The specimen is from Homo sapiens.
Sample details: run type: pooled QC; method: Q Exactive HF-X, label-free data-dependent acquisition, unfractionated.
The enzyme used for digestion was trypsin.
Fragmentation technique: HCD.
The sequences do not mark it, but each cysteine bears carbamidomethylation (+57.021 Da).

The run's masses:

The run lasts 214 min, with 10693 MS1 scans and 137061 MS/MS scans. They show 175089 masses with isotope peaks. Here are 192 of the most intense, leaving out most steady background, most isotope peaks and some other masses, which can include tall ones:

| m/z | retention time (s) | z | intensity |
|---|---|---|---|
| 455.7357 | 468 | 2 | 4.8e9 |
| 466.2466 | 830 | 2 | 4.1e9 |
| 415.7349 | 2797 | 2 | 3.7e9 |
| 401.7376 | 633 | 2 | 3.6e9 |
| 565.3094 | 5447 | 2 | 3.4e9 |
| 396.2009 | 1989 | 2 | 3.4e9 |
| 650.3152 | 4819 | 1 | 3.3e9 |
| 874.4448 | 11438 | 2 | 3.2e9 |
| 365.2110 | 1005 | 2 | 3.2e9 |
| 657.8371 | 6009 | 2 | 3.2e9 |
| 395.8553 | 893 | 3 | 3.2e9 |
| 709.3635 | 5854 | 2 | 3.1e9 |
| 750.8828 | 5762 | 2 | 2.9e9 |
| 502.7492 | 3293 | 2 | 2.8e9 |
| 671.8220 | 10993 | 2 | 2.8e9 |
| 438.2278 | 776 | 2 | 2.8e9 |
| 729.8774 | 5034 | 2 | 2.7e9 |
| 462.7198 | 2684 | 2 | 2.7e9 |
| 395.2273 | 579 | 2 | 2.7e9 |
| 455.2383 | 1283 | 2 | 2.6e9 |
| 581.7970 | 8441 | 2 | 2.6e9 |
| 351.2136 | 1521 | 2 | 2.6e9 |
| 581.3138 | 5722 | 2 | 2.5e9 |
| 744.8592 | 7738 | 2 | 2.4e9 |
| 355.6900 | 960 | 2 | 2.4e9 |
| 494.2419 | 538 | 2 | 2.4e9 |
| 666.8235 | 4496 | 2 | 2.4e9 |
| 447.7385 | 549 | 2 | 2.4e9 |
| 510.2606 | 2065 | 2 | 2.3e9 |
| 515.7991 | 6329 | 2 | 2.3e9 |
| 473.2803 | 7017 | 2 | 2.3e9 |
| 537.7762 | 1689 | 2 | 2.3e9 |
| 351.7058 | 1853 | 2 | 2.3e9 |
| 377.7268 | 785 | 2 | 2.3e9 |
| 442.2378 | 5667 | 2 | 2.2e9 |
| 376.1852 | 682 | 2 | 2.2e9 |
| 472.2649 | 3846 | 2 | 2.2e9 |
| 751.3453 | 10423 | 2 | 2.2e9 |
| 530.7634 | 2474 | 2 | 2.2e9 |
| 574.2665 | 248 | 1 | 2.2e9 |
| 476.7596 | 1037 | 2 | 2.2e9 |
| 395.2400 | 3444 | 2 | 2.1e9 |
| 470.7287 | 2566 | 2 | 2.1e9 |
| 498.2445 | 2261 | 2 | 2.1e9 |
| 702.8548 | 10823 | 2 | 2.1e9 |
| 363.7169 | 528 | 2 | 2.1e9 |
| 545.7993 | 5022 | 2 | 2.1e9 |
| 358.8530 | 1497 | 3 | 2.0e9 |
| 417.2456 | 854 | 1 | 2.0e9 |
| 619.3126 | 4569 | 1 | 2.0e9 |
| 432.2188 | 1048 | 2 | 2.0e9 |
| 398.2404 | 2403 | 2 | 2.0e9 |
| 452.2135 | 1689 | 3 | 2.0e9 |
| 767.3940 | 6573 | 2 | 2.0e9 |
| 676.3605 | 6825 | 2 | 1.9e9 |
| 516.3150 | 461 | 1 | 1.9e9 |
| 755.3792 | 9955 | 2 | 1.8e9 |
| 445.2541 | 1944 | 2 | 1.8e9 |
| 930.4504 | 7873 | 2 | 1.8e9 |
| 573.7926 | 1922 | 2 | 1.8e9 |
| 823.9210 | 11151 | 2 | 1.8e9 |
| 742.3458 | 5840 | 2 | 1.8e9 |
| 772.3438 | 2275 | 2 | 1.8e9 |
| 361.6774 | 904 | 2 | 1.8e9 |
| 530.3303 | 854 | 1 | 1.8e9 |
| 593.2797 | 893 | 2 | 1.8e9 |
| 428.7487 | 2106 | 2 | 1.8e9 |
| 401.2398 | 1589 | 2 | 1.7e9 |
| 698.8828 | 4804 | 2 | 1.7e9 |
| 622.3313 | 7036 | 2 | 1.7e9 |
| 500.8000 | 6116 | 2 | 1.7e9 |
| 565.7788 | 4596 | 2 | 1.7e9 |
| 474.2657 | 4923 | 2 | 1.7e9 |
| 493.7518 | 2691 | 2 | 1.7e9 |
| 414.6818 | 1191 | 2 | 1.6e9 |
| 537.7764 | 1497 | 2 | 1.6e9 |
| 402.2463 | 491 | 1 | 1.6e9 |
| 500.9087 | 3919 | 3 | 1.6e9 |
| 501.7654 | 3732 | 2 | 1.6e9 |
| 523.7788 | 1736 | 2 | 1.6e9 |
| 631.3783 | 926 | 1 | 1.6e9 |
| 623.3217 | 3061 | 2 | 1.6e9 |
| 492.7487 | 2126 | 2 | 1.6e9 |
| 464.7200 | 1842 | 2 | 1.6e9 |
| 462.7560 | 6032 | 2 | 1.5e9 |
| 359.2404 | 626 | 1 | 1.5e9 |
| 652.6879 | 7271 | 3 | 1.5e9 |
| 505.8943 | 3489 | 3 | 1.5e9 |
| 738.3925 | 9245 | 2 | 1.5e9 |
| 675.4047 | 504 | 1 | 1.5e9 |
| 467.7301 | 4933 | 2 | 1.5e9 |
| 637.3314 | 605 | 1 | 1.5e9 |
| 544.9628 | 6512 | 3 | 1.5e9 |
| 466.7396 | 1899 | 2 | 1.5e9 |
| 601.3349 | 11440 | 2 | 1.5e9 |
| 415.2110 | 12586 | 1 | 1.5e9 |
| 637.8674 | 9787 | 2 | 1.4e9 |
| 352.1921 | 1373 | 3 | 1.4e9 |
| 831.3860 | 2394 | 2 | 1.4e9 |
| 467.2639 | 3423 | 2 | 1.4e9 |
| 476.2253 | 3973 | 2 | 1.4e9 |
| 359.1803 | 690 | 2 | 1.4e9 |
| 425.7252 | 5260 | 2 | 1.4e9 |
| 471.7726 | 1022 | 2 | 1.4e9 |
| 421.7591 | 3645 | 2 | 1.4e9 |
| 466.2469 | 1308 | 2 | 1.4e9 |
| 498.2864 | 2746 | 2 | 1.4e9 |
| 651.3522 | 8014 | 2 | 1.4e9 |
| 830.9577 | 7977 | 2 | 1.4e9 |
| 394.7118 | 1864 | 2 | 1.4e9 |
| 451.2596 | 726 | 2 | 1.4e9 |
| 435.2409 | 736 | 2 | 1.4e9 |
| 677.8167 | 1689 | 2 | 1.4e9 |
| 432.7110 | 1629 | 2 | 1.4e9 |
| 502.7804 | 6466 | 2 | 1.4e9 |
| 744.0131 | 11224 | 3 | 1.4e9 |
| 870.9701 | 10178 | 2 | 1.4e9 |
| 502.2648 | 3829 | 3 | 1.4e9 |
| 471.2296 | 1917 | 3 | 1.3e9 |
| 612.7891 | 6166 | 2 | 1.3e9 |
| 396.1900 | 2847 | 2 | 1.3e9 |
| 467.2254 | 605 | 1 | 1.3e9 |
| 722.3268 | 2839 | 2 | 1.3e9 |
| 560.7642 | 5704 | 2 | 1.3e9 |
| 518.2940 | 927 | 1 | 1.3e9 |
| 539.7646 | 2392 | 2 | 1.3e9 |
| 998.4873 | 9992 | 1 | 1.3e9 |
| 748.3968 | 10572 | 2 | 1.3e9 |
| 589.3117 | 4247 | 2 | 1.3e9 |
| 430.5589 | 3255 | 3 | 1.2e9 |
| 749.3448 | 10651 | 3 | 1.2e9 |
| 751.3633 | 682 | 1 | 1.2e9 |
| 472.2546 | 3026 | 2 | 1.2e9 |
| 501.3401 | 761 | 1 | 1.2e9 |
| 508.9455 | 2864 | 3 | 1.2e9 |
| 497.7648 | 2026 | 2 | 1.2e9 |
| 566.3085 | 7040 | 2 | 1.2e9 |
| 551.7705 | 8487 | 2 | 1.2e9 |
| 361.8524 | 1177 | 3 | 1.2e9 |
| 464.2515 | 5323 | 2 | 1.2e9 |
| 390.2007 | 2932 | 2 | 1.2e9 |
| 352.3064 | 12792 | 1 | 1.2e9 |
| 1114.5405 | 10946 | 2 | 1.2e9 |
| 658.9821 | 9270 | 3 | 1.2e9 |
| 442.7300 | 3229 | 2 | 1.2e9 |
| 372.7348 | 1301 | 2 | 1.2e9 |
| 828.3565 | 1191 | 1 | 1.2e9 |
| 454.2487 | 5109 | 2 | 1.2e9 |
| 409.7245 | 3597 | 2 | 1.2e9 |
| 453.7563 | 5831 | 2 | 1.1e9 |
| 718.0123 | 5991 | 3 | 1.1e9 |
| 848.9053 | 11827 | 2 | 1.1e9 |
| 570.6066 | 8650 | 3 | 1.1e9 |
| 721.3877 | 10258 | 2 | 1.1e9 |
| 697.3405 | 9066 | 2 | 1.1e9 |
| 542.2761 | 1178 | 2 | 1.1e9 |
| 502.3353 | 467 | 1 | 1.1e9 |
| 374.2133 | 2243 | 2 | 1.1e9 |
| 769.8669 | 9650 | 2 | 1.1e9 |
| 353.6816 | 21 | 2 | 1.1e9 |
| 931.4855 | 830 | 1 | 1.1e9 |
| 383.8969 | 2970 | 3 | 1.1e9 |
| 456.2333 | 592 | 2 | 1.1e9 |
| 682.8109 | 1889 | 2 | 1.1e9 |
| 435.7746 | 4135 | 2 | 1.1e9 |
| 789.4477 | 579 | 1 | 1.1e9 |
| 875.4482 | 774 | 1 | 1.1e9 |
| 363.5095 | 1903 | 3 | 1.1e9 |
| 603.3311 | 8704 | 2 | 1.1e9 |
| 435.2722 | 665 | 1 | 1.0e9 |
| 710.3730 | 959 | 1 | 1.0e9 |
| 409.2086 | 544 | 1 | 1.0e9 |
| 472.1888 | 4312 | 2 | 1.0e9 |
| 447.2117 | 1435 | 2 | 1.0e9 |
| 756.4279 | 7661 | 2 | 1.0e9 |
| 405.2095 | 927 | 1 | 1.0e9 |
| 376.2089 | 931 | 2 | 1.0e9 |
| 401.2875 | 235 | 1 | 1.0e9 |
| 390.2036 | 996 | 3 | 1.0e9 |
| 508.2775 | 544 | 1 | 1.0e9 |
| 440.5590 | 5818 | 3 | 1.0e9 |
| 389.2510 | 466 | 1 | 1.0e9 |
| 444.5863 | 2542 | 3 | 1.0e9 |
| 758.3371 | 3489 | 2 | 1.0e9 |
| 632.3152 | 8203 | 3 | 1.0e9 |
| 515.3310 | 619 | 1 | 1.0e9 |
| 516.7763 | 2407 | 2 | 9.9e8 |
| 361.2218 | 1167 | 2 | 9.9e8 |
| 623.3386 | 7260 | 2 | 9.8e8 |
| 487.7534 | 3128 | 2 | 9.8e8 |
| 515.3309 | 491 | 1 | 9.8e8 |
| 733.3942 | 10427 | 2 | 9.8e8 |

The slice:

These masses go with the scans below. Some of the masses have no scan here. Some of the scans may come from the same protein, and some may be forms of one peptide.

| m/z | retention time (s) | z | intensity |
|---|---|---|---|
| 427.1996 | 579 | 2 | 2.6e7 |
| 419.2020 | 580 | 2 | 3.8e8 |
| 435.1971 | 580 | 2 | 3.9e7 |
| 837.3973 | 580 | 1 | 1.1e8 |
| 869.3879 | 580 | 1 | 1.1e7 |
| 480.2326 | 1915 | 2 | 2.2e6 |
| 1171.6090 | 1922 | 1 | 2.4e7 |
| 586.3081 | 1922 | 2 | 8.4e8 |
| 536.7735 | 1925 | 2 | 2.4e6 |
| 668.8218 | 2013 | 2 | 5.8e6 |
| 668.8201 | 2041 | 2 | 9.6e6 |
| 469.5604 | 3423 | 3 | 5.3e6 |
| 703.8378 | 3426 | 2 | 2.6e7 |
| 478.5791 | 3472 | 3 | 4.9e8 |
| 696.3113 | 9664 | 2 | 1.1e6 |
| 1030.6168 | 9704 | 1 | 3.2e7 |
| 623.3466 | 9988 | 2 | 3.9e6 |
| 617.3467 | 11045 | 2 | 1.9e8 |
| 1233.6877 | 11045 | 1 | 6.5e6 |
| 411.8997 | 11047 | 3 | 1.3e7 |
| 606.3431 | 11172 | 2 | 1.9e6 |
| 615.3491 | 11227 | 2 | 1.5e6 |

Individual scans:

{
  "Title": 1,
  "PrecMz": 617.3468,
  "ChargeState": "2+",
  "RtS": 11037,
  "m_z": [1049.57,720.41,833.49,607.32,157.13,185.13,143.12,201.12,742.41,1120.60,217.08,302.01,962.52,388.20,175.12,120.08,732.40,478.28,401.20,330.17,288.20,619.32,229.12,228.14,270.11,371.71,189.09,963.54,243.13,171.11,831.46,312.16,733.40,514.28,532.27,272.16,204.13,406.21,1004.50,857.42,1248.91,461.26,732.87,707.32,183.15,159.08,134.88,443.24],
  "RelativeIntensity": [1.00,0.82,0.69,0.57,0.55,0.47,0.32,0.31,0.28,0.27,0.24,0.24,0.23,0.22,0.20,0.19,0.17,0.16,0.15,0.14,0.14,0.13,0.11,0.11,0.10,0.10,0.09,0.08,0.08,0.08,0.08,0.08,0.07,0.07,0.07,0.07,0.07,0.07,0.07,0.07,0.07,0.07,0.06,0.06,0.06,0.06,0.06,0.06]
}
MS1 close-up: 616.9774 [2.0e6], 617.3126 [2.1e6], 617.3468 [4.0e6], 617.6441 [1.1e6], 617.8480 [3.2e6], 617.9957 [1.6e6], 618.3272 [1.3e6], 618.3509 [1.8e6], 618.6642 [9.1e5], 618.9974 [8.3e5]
Annotated peaks: a2 157.13, internal-AS 159.08, y1 175.12, b2 185.13, internal-SE-28 189.09, internal-SE 217.08, internal-EL 243.13, b3 272.16, y2 288.20, internal-SEL-18 312.16, internal-SEL 330.17, b4 401.20, y3-17 461.26, y3 478.28, b5 514.28, y4 607.32, y5 720.41, y6 833.49, y7 962.52, y8 1049.57, y9 1120.60
Proposed sequence: LASELLEW(+3.99)IR - fairly high

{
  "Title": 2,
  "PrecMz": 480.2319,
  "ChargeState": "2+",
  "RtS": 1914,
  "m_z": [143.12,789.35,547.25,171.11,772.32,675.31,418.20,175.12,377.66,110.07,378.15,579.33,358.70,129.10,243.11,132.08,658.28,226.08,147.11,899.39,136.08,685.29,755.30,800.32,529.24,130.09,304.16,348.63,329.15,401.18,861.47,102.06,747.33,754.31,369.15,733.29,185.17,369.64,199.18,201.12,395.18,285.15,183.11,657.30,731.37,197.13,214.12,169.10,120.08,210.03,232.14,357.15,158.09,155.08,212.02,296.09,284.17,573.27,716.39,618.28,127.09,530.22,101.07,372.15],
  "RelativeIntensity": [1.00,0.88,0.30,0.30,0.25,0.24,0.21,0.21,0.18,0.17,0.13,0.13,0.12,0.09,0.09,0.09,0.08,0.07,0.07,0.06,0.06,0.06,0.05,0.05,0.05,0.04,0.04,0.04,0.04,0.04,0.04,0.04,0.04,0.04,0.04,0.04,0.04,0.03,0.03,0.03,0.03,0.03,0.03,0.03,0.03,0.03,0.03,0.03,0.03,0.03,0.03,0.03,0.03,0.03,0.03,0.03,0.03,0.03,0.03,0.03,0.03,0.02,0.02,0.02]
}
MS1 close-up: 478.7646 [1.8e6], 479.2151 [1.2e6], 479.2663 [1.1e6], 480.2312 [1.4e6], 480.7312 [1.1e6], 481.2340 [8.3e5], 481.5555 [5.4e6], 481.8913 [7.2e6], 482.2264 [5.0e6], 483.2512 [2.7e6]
Annotated peaks: immonium Q 101.07, immonium E 102.06, a2 143.12, y1-17 158.09, b2 171.11, y1 175.12, internal-VN 214.12, internal-NQ 243.11, b3 285.15, y2 304.16, y5-18^2 329.15, internal-NQE 372.15, y6^2 395.18, y3-17 401.18, y3 418.20, y4-18 529.24, y4-17 530.22, y4 547.25, y5-18 657.30, y5-17 658.28, y5 675.31, y6-17 772.32, y6 789.35
Proposed sequence: AVNQENER - high

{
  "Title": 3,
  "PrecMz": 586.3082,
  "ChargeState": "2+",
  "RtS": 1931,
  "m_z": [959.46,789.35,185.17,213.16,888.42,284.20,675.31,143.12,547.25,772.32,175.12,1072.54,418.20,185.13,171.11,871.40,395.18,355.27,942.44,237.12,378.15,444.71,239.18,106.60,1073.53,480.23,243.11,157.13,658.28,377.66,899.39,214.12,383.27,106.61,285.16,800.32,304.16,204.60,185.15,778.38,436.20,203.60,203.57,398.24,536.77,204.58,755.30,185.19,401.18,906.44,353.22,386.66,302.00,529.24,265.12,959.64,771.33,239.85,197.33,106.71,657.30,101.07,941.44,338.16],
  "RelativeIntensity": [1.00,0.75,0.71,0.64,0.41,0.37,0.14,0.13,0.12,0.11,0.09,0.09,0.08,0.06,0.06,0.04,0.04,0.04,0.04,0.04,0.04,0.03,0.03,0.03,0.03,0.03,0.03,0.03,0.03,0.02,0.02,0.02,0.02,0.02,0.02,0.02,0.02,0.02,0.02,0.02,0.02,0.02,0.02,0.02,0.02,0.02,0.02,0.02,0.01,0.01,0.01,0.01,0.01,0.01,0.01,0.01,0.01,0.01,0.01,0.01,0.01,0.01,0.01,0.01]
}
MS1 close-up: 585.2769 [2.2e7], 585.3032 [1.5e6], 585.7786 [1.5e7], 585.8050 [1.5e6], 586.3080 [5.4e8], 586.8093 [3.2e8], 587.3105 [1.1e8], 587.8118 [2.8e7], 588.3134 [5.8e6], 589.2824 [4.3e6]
Relative to scan 2, the neutral mass is about 212.15 Da heavier. Shared peaks include scan 2's y1, y2, y3, y4, y5, y6 and y6^2. Shifted by that mass: scan 2's b2 to 383.27 (b4 here).
Annotated peaks: immonium Q 101.07, internal-AV-28 143.12, internal-LA-28 157.13, internal-AV 171.11, y1 175.12, internal-LA 185.13, a2 185.17, b2 213.16, internal-VN 214.12, internal-NQ 243.11, b3 284.20, internal-AVN 285.16, y2 304.16, y5^2 338.16, a4 355.27, b4 383.27, y6-17^2 386.66, y6^2 395.18, internal-LAVN 398.24, y3-17 401.18, y3 418.20, y7-17^2 436.20, y7^2 444.71, y8^2 480.23, y4-18 529.24, y9^2 536.77, y4 547.25, y5-18 657.30, y5-17 658.28, y5 675.31, y6-17 772.32, y6 789.35, y7-17 871.40, y7 888.42, y8-18 941.44, y8-17 942.44, y8 959.46, y9 1072.54
Proposed sequence: VLAVNQENER - high

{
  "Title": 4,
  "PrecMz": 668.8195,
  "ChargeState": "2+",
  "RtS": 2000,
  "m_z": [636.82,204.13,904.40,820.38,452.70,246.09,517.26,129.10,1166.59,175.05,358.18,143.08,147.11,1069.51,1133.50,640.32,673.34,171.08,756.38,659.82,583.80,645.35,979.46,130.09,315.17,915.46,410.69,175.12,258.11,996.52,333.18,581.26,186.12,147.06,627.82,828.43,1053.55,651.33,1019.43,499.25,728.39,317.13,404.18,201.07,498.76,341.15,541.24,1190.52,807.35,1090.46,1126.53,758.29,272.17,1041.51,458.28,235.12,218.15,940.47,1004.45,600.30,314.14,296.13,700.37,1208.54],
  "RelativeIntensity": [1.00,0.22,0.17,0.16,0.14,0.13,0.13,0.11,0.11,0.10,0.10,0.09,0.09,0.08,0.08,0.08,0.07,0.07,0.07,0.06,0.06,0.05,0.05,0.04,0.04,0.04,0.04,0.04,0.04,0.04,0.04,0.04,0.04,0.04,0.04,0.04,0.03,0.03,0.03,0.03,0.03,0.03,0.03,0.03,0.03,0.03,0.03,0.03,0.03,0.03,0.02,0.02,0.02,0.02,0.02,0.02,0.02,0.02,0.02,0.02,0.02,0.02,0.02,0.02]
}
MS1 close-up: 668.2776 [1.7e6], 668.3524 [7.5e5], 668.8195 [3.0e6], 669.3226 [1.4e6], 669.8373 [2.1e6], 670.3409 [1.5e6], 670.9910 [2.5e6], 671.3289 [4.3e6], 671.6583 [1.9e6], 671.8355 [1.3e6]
Annotated peaks: y1-18 129.10, y1-17 130.09, y1 147.11, y2-18 186.12, y2 204.13, internal-PSE-18 296.13, internal-PSE 314.14, y3-18 315.17, y3 333.18, b3 358.18, b7^2 410.69, y5-18 499.25, y5 517.26, y6-64 600.30, prec-64^2 636.82, a6 645.35, prec-18^2 659.82, b6 673.34, b7-64 756.38, b7 820.38, y9-64 915.46, b9-64 940.47, y9 979.46, b9 1004.45, b10-64 1069.51, b11-64 1126.53, b10 1133.50, b11 1190.52
Proposed sequence: SNRPAFM(+15.99)PSEGK - high

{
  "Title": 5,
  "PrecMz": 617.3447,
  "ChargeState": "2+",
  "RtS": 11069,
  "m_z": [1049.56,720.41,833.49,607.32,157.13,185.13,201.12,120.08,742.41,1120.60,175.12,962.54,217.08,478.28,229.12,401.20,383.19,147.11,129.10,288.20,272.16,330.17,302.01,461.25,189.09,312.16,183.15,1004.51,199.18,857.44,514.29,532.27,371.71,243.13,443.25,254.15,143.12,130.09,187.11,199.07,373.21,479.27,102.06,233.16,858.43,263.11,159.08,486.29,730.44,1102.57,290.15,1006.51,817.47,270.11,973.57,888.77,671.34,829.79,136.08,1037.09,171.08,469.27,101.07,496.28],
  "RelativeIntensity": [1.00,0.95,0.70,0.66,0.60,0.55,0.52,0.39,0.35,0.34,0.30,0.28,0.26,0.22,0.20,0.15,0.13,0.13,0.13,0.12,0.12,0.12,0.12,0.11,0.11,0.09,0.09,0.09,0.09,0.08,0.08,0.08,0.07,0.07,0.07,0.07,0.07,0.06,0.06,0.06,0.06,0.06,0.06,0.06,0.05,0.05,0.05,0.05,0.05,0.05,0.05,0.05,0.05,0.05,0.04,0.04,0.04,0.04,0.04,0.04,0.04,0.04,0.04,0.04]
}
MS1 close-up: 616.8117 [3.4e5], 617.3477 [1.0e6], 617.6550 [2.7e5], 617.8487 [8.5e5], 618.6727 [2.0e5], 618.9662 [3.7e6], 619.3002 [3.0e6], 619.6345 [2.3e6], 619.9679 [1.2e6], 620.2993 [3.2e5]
The same precursor as scan 1. Recurring here: that scan's y2, y3, y4, y5, y6, y7, y8 and y9.
Annotated peaks: immonium E 102.06, a2 157.13, internal-AS 159.08, y1 175.12, b2 185.13, internal-SE-28 189.09, internal-SE-18 199.07, internal-SE 217.08, internal-EL 243.13, b3-18 254.15, b3 272.16, y2 288.20, internal-SEL-18 312.16, internal-SEL 330.17, a4 373.21, b4-18 383.19, b4 401.20, internal-SELL 443.25, y3-17 461.25, y3 478.28, a5 486.29, b5-18 496.28, b5 514.29, y4 607.32, y5 720.41, y6 833.49, y7 962.54, y8 1049.56, y9 1120.60
Proposed sequence: LASELLEW(+3.99)IR - fairly high

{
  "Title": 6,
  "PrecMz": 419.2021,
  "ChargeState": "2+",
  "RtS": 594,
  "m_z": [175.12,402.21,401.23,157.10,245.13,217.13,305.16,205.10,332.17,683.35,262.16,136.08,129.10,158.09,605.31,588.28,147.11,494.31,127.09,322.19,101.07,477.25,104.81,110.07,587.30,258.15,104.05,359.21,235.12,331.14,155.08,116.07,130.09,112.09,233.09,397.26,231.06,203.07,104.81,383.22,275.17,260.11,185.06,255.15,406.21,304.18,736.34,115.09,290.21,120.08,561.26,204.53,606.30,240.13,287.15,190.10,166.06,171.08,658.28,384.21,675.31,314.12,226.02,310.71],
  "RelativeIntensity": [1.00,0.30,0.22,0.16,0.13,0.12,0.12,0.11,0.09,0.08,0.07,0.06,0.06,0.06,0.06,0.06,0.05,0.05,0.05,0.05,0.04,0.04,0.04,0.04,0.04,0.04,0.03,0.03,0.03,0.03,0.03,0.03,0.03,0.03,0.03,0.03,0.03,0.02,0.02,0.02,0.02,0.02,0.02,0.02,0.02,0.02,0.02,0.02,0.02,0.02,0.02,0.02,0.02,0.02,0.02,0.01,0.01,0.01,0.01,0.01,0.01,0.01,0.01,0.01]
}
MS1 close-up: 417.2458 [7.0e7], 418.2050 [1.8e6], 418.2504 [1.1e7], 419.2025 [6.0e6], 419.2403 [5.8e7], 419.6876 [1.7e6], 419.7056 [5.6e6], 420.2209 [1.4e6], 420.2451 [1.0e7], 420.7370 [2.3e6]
Annotated peaks: immonium Q 101.07, immonium M 104.05, y1-18 129.10, y1-17 130.09, y1 147.11, a2 205.10, b2 233.09, y2-17 258.15, y2 275.17, y3 406.21, y4 477.25, y5-17 588.28, y5 605.31, y6 736.34
Proposed sequence: TMQAMQK - fairly high

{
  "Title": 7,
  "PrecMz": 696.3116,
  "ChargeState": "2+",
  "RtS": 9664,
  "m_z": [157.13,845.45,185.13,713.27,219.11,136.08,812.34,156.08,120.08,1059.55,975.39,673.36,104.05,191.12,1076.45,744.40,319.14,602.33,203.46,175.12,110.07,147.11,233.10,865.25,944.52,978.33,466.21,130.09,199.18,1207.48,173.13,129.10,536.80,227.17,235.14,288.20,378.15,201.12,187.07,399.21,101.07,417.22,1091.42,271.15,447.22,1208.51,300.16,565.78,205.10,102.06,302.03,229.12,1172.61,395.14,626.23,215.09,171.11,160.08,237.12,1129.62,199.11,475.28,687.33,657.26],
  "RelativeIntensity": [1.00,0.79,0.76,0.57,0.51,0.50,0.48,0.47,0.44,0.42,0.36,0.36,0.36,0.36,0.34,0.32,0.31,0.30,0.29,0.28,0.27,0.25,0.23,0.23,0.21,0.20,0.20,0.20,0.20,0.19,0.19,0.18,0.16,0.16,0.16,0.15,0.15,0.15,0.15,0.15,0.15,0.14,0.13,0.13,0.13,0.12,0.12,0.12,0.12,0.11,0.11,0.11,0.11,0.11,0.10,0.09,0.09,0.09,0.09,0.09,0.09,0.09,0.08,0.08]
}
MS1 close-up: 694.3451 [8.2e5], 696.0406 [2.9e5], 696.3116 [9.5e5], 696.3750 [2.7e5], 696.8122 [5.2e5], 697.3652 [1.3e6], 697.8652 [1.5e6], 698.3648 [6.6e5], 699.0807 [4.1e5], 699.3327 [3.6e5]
Annotated peaks: immonium M 104.05, immonium H 110.07, immonium F 120.08, immonium Y 136.08, y1 156.08, a2 157.13, b2 185.13, internal-MT-28 205.10, internal-MT-18 215.09, internal-MT 233.10, y2 319.14, internal-SCF 395.14, b4-18 399.21, b4 417.22, y3 466.21, y4 626.23, y5 713.27, y6 812.34, y7 975.39, y8 1076.45, y9 1207.48
Proposed sequence: AIMTYVSCFYH - high

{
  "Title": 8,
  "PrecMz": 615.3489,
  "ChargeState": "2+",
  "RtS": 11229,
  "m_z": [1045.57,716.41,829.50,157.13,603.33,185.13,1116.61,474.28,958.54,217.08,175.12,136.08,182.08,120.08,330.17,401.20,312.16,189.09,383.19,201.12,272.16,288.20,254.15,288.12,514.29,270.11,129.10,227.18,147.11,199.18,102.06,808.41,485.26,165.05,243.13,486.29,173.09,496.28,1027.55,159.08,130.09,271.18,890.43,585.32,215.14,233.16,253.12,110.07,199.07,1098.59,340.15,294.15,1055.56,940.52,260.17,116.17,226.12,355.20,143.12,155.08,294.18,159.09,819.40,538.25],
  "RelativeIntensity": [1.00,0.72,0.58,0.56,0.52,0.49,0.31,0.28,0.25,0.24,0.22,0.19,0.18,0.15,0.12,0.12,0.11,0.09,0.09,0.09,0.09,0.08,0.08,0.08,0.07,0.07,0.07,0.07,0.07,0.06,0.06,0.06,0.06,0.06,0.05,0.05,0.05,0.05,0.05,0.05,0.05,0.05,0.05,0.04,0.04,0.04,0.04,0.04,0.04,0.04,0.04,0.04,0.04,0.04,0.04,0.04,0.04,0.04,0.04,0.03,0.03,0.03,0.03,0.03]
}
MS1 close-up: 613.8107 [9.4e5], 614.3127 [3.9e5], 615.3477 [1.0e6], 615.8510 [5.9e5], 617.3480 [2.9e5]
Compared with scan 5, this peptide measures about 3.99 Da lighter. Shared peaks include that scan's b2, b4, b5, y1 and y2. Shifted by that mass: scan 5's y3 to 474.28, y4 to 603.33, y5 to 716.41, y6 to 829.50, y7 to 958.54.
Annotated peaks: immonium E 102.06, a2 157.13, internal-AS 159.08, immonium W 159.09, y1 175.12, b2 185.13, internal-SE-28 189.09, internal-SE-18 199.07, internal-LL-28 199.18, internal-EL-28 215.14, internal-SE 217.08, internal-LL 227.18, internal-EL 243.13, b3-18 254.15, internal-ASE-18 270.11, y2-17 271.18, internal-ASE 288.12, y2 288.20, internal-SEL-18 312.16, internal-SEL 330.17, b4-18 383.19, b4 401.20, y3 474.28, internal-ELLE 485.26, a5 486.29, b5-18 496.28, b5 514.29, y4-18 585.32, y4 603.33, y5 716.41, y6 829.50, y7-18 940.52, y7 958.54, y8-18 1027.55, y8 1045.57, y9-18 1098.59, y9 1116.61
Proposed sequence: LASELLEWIR - high

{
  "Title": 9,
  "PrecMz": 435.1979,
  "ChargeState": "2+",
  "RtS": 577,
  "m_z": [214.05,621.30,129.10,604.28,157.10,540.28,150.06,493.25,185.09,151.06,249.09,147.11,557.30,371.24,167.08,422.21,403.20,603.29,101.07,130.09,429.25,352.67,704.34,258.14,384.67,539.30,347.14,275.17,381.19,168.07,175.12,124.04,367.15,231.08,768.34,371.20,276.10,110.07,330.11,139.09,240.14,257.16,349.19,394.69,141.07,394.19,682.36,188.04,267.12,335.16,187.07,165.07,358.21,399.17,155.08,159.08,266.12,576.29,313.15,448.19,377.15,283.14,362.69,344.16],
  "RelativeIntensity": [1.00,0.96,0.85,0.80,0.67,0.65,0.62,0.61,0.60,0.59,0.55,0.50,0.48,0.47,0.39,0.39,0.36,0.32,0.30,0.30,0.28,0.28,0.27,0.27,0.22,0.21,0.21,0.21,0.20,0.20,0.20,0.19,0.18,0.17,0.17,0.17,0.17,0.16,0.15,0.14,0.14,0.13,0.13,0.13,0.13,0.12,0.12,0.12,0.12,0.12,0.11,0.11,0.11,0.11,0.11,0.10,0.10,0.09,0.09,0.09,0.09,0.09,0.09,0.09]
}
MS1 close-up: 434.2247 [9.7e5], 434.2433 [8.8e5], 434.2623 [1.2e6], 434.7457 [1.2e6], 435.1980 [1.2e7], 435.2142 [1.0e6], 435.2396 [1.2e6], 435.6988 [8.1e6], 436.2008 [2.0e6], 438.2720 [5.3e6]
Relative to scan 6, this peptide measures about 31.99 Da heavier. Recurring here: scan 6's y1 and y2. Moved by the same mass: that scan's y6 to 768.34.
Annotated peaks: immonium Q 101.07, y1-18 129.10, y1-17 130.09, y1 147.11, b2-64 185.09, b2-18 231.08, b2 249.09, y2-18 257.16, y2-17 258.14, y2 275.17, b3-64 313.15, internal-M(+15.99)QA 347.14, y6-64^2 352.67, y3-64 358.21, b3 377.15, y6^2 384.67, prec-64^2 403.20, y3 422.21, y4-64 429.25, b4 448.19, y4 493.25, y5-64 557.30, y5-17 604.28, y5 621.30, y6-64 704.34, y6 768.34
Proposed sequence: TM(+15.99)QAM(+15.99)QK - high

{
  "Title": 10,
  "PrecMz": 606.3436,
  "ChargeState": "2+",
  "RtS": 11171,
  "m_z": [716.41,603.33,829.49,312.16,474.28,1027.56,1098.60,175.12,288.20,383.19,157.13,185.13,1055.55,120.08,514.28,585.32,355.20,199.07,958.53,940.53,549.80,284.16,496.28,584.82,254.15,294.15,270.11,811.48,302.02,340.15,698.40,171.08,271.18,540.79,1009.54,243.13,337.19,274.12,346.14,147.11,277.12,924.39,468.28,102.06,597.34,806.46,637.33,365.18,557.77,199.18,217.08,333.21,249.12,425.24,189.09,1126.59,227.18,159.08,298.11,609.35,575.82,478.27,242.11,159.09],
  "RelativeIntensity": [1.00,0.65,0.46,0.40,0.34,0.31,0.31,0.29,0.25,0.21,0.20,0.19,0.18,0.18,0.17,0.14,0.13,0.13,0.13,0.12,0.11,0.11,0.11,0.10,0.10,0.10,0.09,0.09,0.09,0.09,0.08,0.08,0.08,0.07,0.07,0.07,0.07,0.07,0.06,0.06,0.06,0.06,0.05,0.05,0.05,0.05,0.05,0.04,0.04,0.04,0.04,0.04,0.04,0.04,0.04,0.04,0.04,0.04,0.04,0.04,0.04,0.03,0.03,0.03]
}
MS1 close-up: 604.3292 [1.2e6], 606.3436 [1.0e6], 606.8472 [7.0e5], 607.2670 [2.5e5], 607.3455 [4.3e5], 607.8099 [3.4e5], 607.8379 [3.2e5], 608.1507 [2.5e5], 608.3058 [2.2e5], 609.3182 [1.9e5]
Compared with scan 8, this peptide measures about 18.01 Da lighter. Shared peaks include scan 8's b2, y1, y2, y3, y4, y5, y6 and y7. Moved by the same mass: that scan's b4 to 383.19, b5 to 496.28, y8 to 1027.56, y9 to 1098.60.
Annotated peaks: immonium E 102.06, a2 157.13, immonium W 159.09, internal-S(-18.01)E-28 171.08, y1 175.12, b2 185.13, internal-S(-18.01)E 199.07, internal-LL-28 199.18, internal-LL 227.18, internal-EL 243.13, b3 254.15, internal-AS(-18.01)E 270.11, y2-17 271.18, y2 288.20, internal-S(-18.01)EL-18 294.15, internal-S(-18.01)EL 312.16, a4 355.20, b4-18 365.18, b4 383.19, internal-S(-18.01)ELL 425.24, a5 468.28, y3 474.28, b5-18 478.27, b5 496.28, y8^2 514.28, y9-18^2 540.79, y9^2 549.80, y4-18 585.32, prec-18^2 597.34, y4 603.33, y5-18 698.40, y5 716.41, y6-18 811.48, y6 829.49, y7-18 940.53, y7 958.53, y8-18 1009.54, y8 1027.56, y9 1098.60
Proposed sequence: LAS(-18.01)ELLEWIR - medium; alternatively LASE(-18.01)LLEWIR - very low

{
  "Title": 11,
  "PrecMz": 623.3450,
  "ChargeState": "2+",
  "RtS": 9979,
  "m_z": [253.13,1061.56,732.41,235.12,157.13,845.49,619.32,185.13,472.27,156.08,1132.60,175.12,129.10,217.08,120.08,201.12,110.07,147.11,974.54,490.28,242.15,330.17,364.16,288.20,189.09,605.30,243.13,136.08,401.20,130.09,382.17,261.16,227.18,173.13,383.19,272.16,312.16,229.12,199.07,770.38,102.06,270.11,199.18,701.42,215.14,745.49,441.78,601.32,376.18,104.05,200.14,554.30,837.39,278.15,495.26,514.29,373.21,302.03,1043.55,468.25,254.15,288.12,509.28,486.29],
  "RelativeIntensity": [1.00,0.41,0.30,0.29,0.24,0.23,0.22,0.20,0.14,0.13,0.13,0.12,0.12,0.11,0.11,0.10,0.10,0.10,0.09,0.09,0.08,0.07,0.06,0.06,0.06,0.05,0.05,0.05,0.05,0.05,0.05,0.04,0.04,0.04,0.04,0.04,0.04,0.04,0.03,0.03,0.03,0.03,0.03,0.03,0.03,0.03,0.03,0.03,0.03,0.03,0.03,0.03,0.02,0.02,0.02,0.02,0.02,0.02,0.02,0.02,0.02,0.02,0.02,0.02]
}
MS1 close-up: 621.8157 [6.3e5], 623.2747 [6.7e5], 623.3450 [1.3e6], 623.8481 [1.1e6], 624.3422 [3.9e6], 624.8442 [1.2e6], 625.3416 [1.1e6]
Compared with scan 8, the neutral mass is about 15.99 Da heavier. The peaks in common include that scan's b2, b4, b5, y1 and y2. Shifted by that mass: that scan's y3 to 490.28, y4 to 619.32, y5 to 732.41, y6 to 845.49, y7 to 974.54.
Annotated peaks: immonium E 102.06, a2 157.13, y1 175.12, b2 185.13, b3-18 254.15, internal-ASE-18 270.11, b3 272.16, internal-ASE 288.12, y2 288.20, internal-SEL-18 312.16, internal-SEL 330.17, a4 373.21, b4-18 383.19, b4 401.20, y3-18 472.27, a5 486.29, y3 490.28, b5 514.29, y4-18 601.32, y4 619.32, y5 732.41, y6 845.49, y7 974.54, y8-18 1043.55, y8 1061.56, y9 1132.60
Proposed sequence: LASELLEW(+15.99)IR - fairly high

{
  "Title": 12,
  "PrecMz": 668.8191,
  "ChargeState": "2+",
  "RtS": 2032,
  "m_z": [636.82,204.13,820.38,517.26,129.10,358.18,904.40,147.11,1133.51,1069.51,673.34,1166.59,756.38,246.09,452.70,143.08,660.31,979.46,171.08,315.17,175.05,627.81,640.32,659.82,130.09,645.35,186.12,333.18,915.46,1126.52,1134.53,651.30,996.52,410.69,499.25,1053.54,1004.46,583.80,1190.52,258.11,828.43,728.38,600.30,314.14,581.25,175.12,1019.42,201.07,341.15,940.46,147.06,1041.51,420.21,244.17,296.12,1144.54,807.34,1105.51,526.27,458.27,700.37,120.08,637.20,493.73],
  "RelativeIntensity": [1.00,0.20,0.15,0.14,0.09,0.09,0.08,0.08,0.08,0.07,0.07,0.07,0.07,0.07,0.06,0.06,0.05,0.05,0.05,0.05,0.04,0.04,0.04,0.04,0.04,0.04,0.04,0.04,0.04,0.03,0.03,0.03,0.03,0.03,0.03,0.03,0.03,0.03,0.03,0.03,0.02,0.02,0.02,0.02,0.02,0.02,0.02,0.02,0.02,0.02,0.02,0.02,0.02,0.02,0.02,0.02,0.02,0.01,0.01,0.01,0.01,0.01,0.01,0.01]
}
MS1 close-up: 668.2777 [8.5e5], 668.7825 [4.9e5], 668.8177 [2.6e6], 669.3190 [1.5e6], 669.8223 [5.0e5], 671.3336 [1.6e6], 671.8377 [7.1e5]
Same precursor as scan 4. Shared peaks include that scan's b9, b10, b11, y1, y2, y3, y5 and y9.
Annotated peaks: immonium F 120.08, y1-18 129.10, y1-17 130.09, y1 147.11, y2-18 186.12, y2 204.13, internal-PSE-18 296.12, internal-PSE 314.14, y3-18 315.17, y3 333.18, b3 358.18, b7^2 410.69, y4 420.21, b9-18^2 493.73, y5-18 499.25, y5 517.26, b5 526.27, y6-64 600.30, prec-64^2 636.82, a6 645.35, prec-18^2 659.82, b6 673.34, b7-64 756.38, b7 820.38, y9-64 915.46, b9-64 940.46, y9 979.46, b9 1004.46, b10-64 1069.51, a10 1105.51, b11-64 1126.52, b10 1133.51, b11 1190.52
Proposed sequence: SNRPAFM(+15.99)PSEGK - high

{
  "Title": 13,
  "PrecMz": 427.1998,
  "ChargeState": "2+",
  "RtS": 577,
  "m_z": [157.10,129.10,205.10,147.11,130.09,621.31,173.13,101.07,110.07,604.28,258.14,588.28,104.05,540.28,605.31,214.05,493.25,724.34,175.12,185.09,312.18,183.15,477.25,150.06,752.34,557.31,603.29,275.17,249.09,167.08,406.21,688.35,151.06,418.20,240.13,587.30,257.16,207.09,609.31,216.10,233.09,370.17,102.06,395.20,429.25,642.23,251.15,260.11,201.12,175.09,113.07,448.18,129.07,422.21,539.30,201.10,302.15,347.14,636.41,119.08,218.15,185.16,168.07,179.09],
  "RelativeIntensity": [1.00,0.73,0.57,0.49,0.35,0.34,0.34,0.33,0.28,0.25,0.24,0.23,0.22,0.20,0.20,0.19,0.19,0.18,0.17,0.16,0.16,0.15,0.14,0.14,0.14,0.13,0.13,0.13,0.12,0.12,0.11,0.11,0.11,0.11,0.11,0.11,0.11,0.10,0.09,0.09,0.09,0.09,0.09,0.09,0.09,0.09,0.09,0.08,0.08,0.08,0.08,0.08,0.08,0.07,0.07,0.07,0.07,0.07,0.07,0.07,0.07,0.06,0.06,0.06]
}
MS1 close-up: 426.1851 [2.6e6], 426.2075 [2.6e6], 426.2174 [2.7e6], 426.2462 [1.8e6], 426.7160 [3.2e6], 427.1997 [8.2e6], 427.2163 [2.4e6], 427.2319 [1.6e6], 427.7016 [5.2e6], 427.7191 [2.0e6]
Relative to scan 9, this peptide measures about 16.00 Da lighter. Shared peaks include scan 9's b2, b4, y1 and y2. Shifted by that mass: that scan's y3 to 406.21, y4 to 477.25, y5 to 605.31, y6 to 752.34.
Annotated peaks: immonium Q 101.07, immonium M 104.05, y1-18 129.10, y1-17 130.09, y1 147.11, b2-64 185.09, b2 249.09, y2-18 257.16, y2-17 258.14, y2 275.17, internal-M(+15.99)QA 347.14, prec-64^2 395.20, y3 406.21, b4 448.18, y4 477.25, y5-17 588.28, y5 605.31, y6-64 688.35, y6 752.34
Proposed sequence: TM(+15.99)QAMQK - medium; alternatively TMQAM(+15.99)QK - very low

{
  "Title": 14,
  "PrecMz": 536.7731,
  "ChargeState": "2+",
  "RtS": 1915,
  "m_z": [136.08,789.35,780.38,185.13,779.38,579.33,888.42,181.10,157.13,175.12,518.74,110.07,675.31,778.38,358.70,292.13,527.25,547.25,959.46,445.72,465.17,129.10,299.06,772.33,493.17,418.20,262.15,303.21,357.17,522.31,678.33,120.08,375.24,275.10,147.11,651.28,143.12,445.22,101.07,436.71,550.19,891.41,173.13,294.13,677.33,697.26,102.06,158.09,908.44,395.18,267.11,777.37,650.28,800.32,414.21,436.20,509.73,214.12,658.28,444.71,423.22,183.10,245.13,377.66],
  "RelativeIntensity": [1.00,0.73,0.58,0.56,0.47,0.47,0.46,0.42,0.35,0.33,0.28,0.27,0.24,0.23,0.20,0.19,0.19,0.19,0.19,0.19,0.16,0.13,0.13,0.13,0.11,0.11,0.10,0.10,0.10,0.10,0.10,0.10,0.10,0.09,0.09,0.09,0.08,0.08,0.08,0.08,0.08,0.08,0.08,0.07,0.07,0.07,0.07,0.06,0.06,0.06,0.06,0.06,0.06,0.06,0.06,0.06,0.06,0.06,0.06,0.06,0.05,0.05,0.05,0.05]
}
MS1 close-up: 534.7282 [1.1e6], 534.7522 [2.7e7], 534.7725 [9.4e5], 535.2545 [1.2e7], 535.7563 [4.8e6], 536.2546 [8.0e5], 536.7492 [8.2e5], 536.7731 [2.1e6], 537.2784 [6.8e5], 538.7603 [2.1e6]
Relative to scan 3, this peptide measures about 99.07 Da lighter. Shared peaks include scan 3's y1, y4, y5, y6, y6^2, y7, y7^2 and y8. Moved by the same mass: scan 3's b3 to 185.13 (b2 here).
Annotated peaks: immonium Q 101.07, immonium E 102.06, a2 157.13, y1-17 158.09, y1 175.12, b2 185.13, y6^2 395.18, y7-17^2 436.20, y7^2 444.71, y4 547.25, y5-17 658.28, y5 675.31, y6-17 772.33, y6 789.35, y7 888.42, y8 959.46
Proposed sequence: LAVNQENER - high

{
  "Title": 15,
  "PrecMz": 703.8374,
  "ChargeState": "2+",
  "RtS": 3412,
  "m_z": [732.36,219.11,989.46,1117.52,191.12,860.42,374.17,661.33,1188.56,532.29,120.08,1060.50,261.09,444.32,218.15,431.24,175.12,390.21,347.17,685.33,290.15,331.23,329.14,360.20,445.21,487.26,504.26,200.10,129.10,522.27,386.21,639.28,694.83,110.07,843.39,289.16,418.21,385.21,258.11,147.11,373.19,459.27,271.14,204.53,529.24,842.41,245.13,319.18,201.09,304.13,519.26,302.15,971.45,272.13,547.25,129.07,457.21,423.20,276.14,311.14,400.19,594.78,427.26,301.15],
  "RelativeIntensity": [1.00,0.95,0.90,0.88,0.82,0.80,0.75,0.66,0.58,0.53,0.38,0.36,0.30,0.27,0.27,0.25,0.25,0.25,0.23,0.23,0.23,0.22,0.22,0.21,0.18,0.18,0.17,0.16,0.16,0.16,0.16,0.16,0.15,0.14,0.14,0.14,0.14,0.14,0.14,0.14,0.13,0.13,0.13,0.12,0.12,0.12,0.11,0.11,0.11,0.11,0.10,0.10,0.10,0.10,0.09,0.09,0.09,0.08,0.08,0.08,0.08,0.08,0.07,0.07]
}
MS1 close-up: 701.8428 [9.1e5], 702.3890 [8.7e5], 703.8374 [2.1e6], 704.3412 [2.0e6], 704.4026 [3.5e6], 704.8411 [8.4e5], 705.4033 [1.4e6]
Annotated peaks: immonium F 120.08, internal-AG 129.07, y1 175.12, a2 191.12, internal-QA 200.10, internal-AE 201.09, b2 219.11, internal-EQ 258.11, internal-FAG 276.14, y2 289.16, b3 290.15, internal-AEQ-18 311.14, a4 319.18, internal-AEQ 329.14, b4 347.17, y3 360.20, a5 390.21, internal-AEQA 400.19, b5 418.21, y4 431.24, a6 519.26, b6-18 529.24, y5 532.29, b6 547.25, y12^2 594.78, y6 661.33, prec-18^2 694.83, y7 732.36, y8-18 842.41, y8-17 843.39, y8 860.42, y9-18 971.45, y9 989.46, y10 1060.50, y11 1117.52, y12 1188.56
Proposed sequence: AFAGAEQAETAANR - high

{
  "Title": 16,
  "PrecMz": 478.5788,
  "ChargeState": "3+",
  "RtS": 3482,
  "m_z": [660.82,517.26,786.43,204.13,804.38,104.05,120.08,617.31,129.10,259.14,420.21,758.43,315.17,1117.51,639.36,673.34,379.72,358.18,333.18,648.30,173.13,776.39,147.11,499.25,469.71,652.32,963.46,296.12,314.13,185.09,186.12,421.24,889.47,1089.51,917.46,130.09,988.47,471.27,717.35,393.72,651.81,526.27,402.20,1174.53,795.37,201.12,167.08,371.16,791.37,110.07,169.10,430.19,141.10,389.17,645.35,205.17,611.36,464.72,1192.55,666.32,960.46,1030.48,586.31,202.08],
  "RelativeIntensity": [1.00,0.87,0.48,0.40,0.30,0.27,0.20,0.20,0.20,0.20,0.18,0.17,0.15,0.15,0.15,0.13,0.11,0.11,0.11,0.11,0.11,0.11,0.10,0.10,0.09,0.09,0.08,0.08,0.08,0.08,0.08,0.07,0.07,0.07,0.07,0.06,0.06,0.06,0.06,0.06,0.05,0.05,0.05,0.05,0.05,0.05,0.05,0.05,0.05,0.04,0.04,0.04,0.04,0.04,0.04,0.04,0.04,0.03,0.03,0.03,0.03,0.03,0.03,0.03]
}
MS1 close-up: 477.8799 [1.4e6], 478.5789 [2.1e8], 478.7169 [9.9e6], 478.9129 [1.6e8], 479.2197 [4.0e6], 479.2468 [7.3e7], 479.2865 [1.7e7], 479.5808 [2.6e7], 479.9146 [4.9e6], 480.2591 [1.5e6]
Annotated peaks: immonium M 104.05, immonium F 120.08, y1-18 129.10, y1-17 130.09, internal-PA-28 141.10, y1 147.11, internal-PS-18 167.08, internal-PA 169.10, a2 173.13, internal-PS 185.09, y2-18 186.12, b2 201.12, internal-SN 202.08, y2 204.13, y5^2 259.14, internal-PSE-18 296.12, internal-PSE 314.13, b3 315.17, y3 333.18, internal-SNR 358.18, internal-PSEG 371.16, b7^2 393.72, y4-18 402.20, y4 420.21, b4 471.27, y5-18 499.25, y5 517.26, a6 611.36, y11^2 617.31, b6 639.36, y6 648.30, y12-18^2 651.81, y12-18^2 M+1 652.32, y12^2 660.82, a7 758.43, b7 786.43, y7 795.37, y9 963.46
Proposed sequence: ISNRPAFMPSEGK - low; alternatively LSNRPAFMPSEGK - low

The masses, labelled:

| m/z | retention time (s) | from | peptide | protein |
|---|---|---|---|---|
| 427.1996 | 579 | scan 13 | TM(+15.99)QAMQK (site uncertain) | ACTN2 |
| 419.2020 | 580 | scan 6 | TMQAMQK | ACTN2 |
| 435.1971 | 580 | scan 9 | TM(+15.99)QAM(+15.99)QK | ACTN2 |
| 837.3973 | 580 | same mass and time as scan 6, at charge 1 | TMQAMQK | ACTN2 |
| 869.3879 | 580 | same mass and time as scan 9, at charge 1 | TM(+15.99)QAM(+15.99)QK | ACTN2 |
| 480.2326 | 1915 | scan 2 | AVNQENER | ACTN2 |
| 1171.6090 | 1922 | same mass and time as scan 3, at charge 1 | VLAVNQENER | ACTN2 |
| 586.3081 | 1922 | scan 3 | VLAVNQENER | ACTN2 |
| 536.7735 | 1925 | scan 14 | LAVNQENER | ACTN2 |
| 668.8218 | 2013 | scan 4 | SNRPAFM(+15.99)PSEGK | ACTN2 (or a close relative) |
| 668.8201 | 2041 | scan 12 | SNRPAFM(+15.99)PSEGK | ACTN2 (or a close relative) |
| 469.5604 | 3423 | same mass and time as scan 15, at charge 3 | AFAGAEQAETAANR | ACTN2 (or a close relative) |
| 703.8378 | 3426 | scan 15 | AFAGAEQAETAANR | ACTN2 (or a close relative) |
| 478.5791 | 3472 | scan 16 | ISNRPAFMPSEGK (I or L uncertain) | ACTN2 (or a close relative) |
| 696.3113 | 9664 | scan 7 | AIMTYVSCFYH | ACTN2 (or a close relative) |
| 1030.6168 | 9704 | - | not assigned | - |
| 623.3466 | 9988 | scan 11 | LASELLEW(+15.99)IR | ACTN2 (or a close relative) |
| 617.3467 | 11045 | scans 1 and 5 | LASELLEW(+3.99)IR | ACTN2 (or a close relative) |
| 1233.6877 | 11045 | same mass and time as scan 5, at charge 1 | LASELLEW(+3.99)IR | ACTN2 (or a close relative) |
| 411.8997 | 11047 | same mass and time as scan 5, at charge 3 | LASELLEW(+3.99)IR | ACTN2 (or a close relative) |
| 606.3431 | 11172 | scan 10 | LAS(-18.01)ELLEWIR (site uncertain) | ACTN2 (or a close relative) |
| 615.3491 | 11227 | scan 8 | LASELLEWIR | ACTN2 (or a close relative) |

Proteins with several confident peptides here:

- Scans 1, 2, 3, 4, 5, 6, 7, 8, 9, 10, 11, 12, 13, 14, 15 and 16: 9 peptides of Alpha-actinin-2 (ACTN2, P35609). These scans cover residues 244-268, 272-281, 289-298, 312-318 and 354-366 of its 894 residues. 5 of the peptides could also come from a close relative.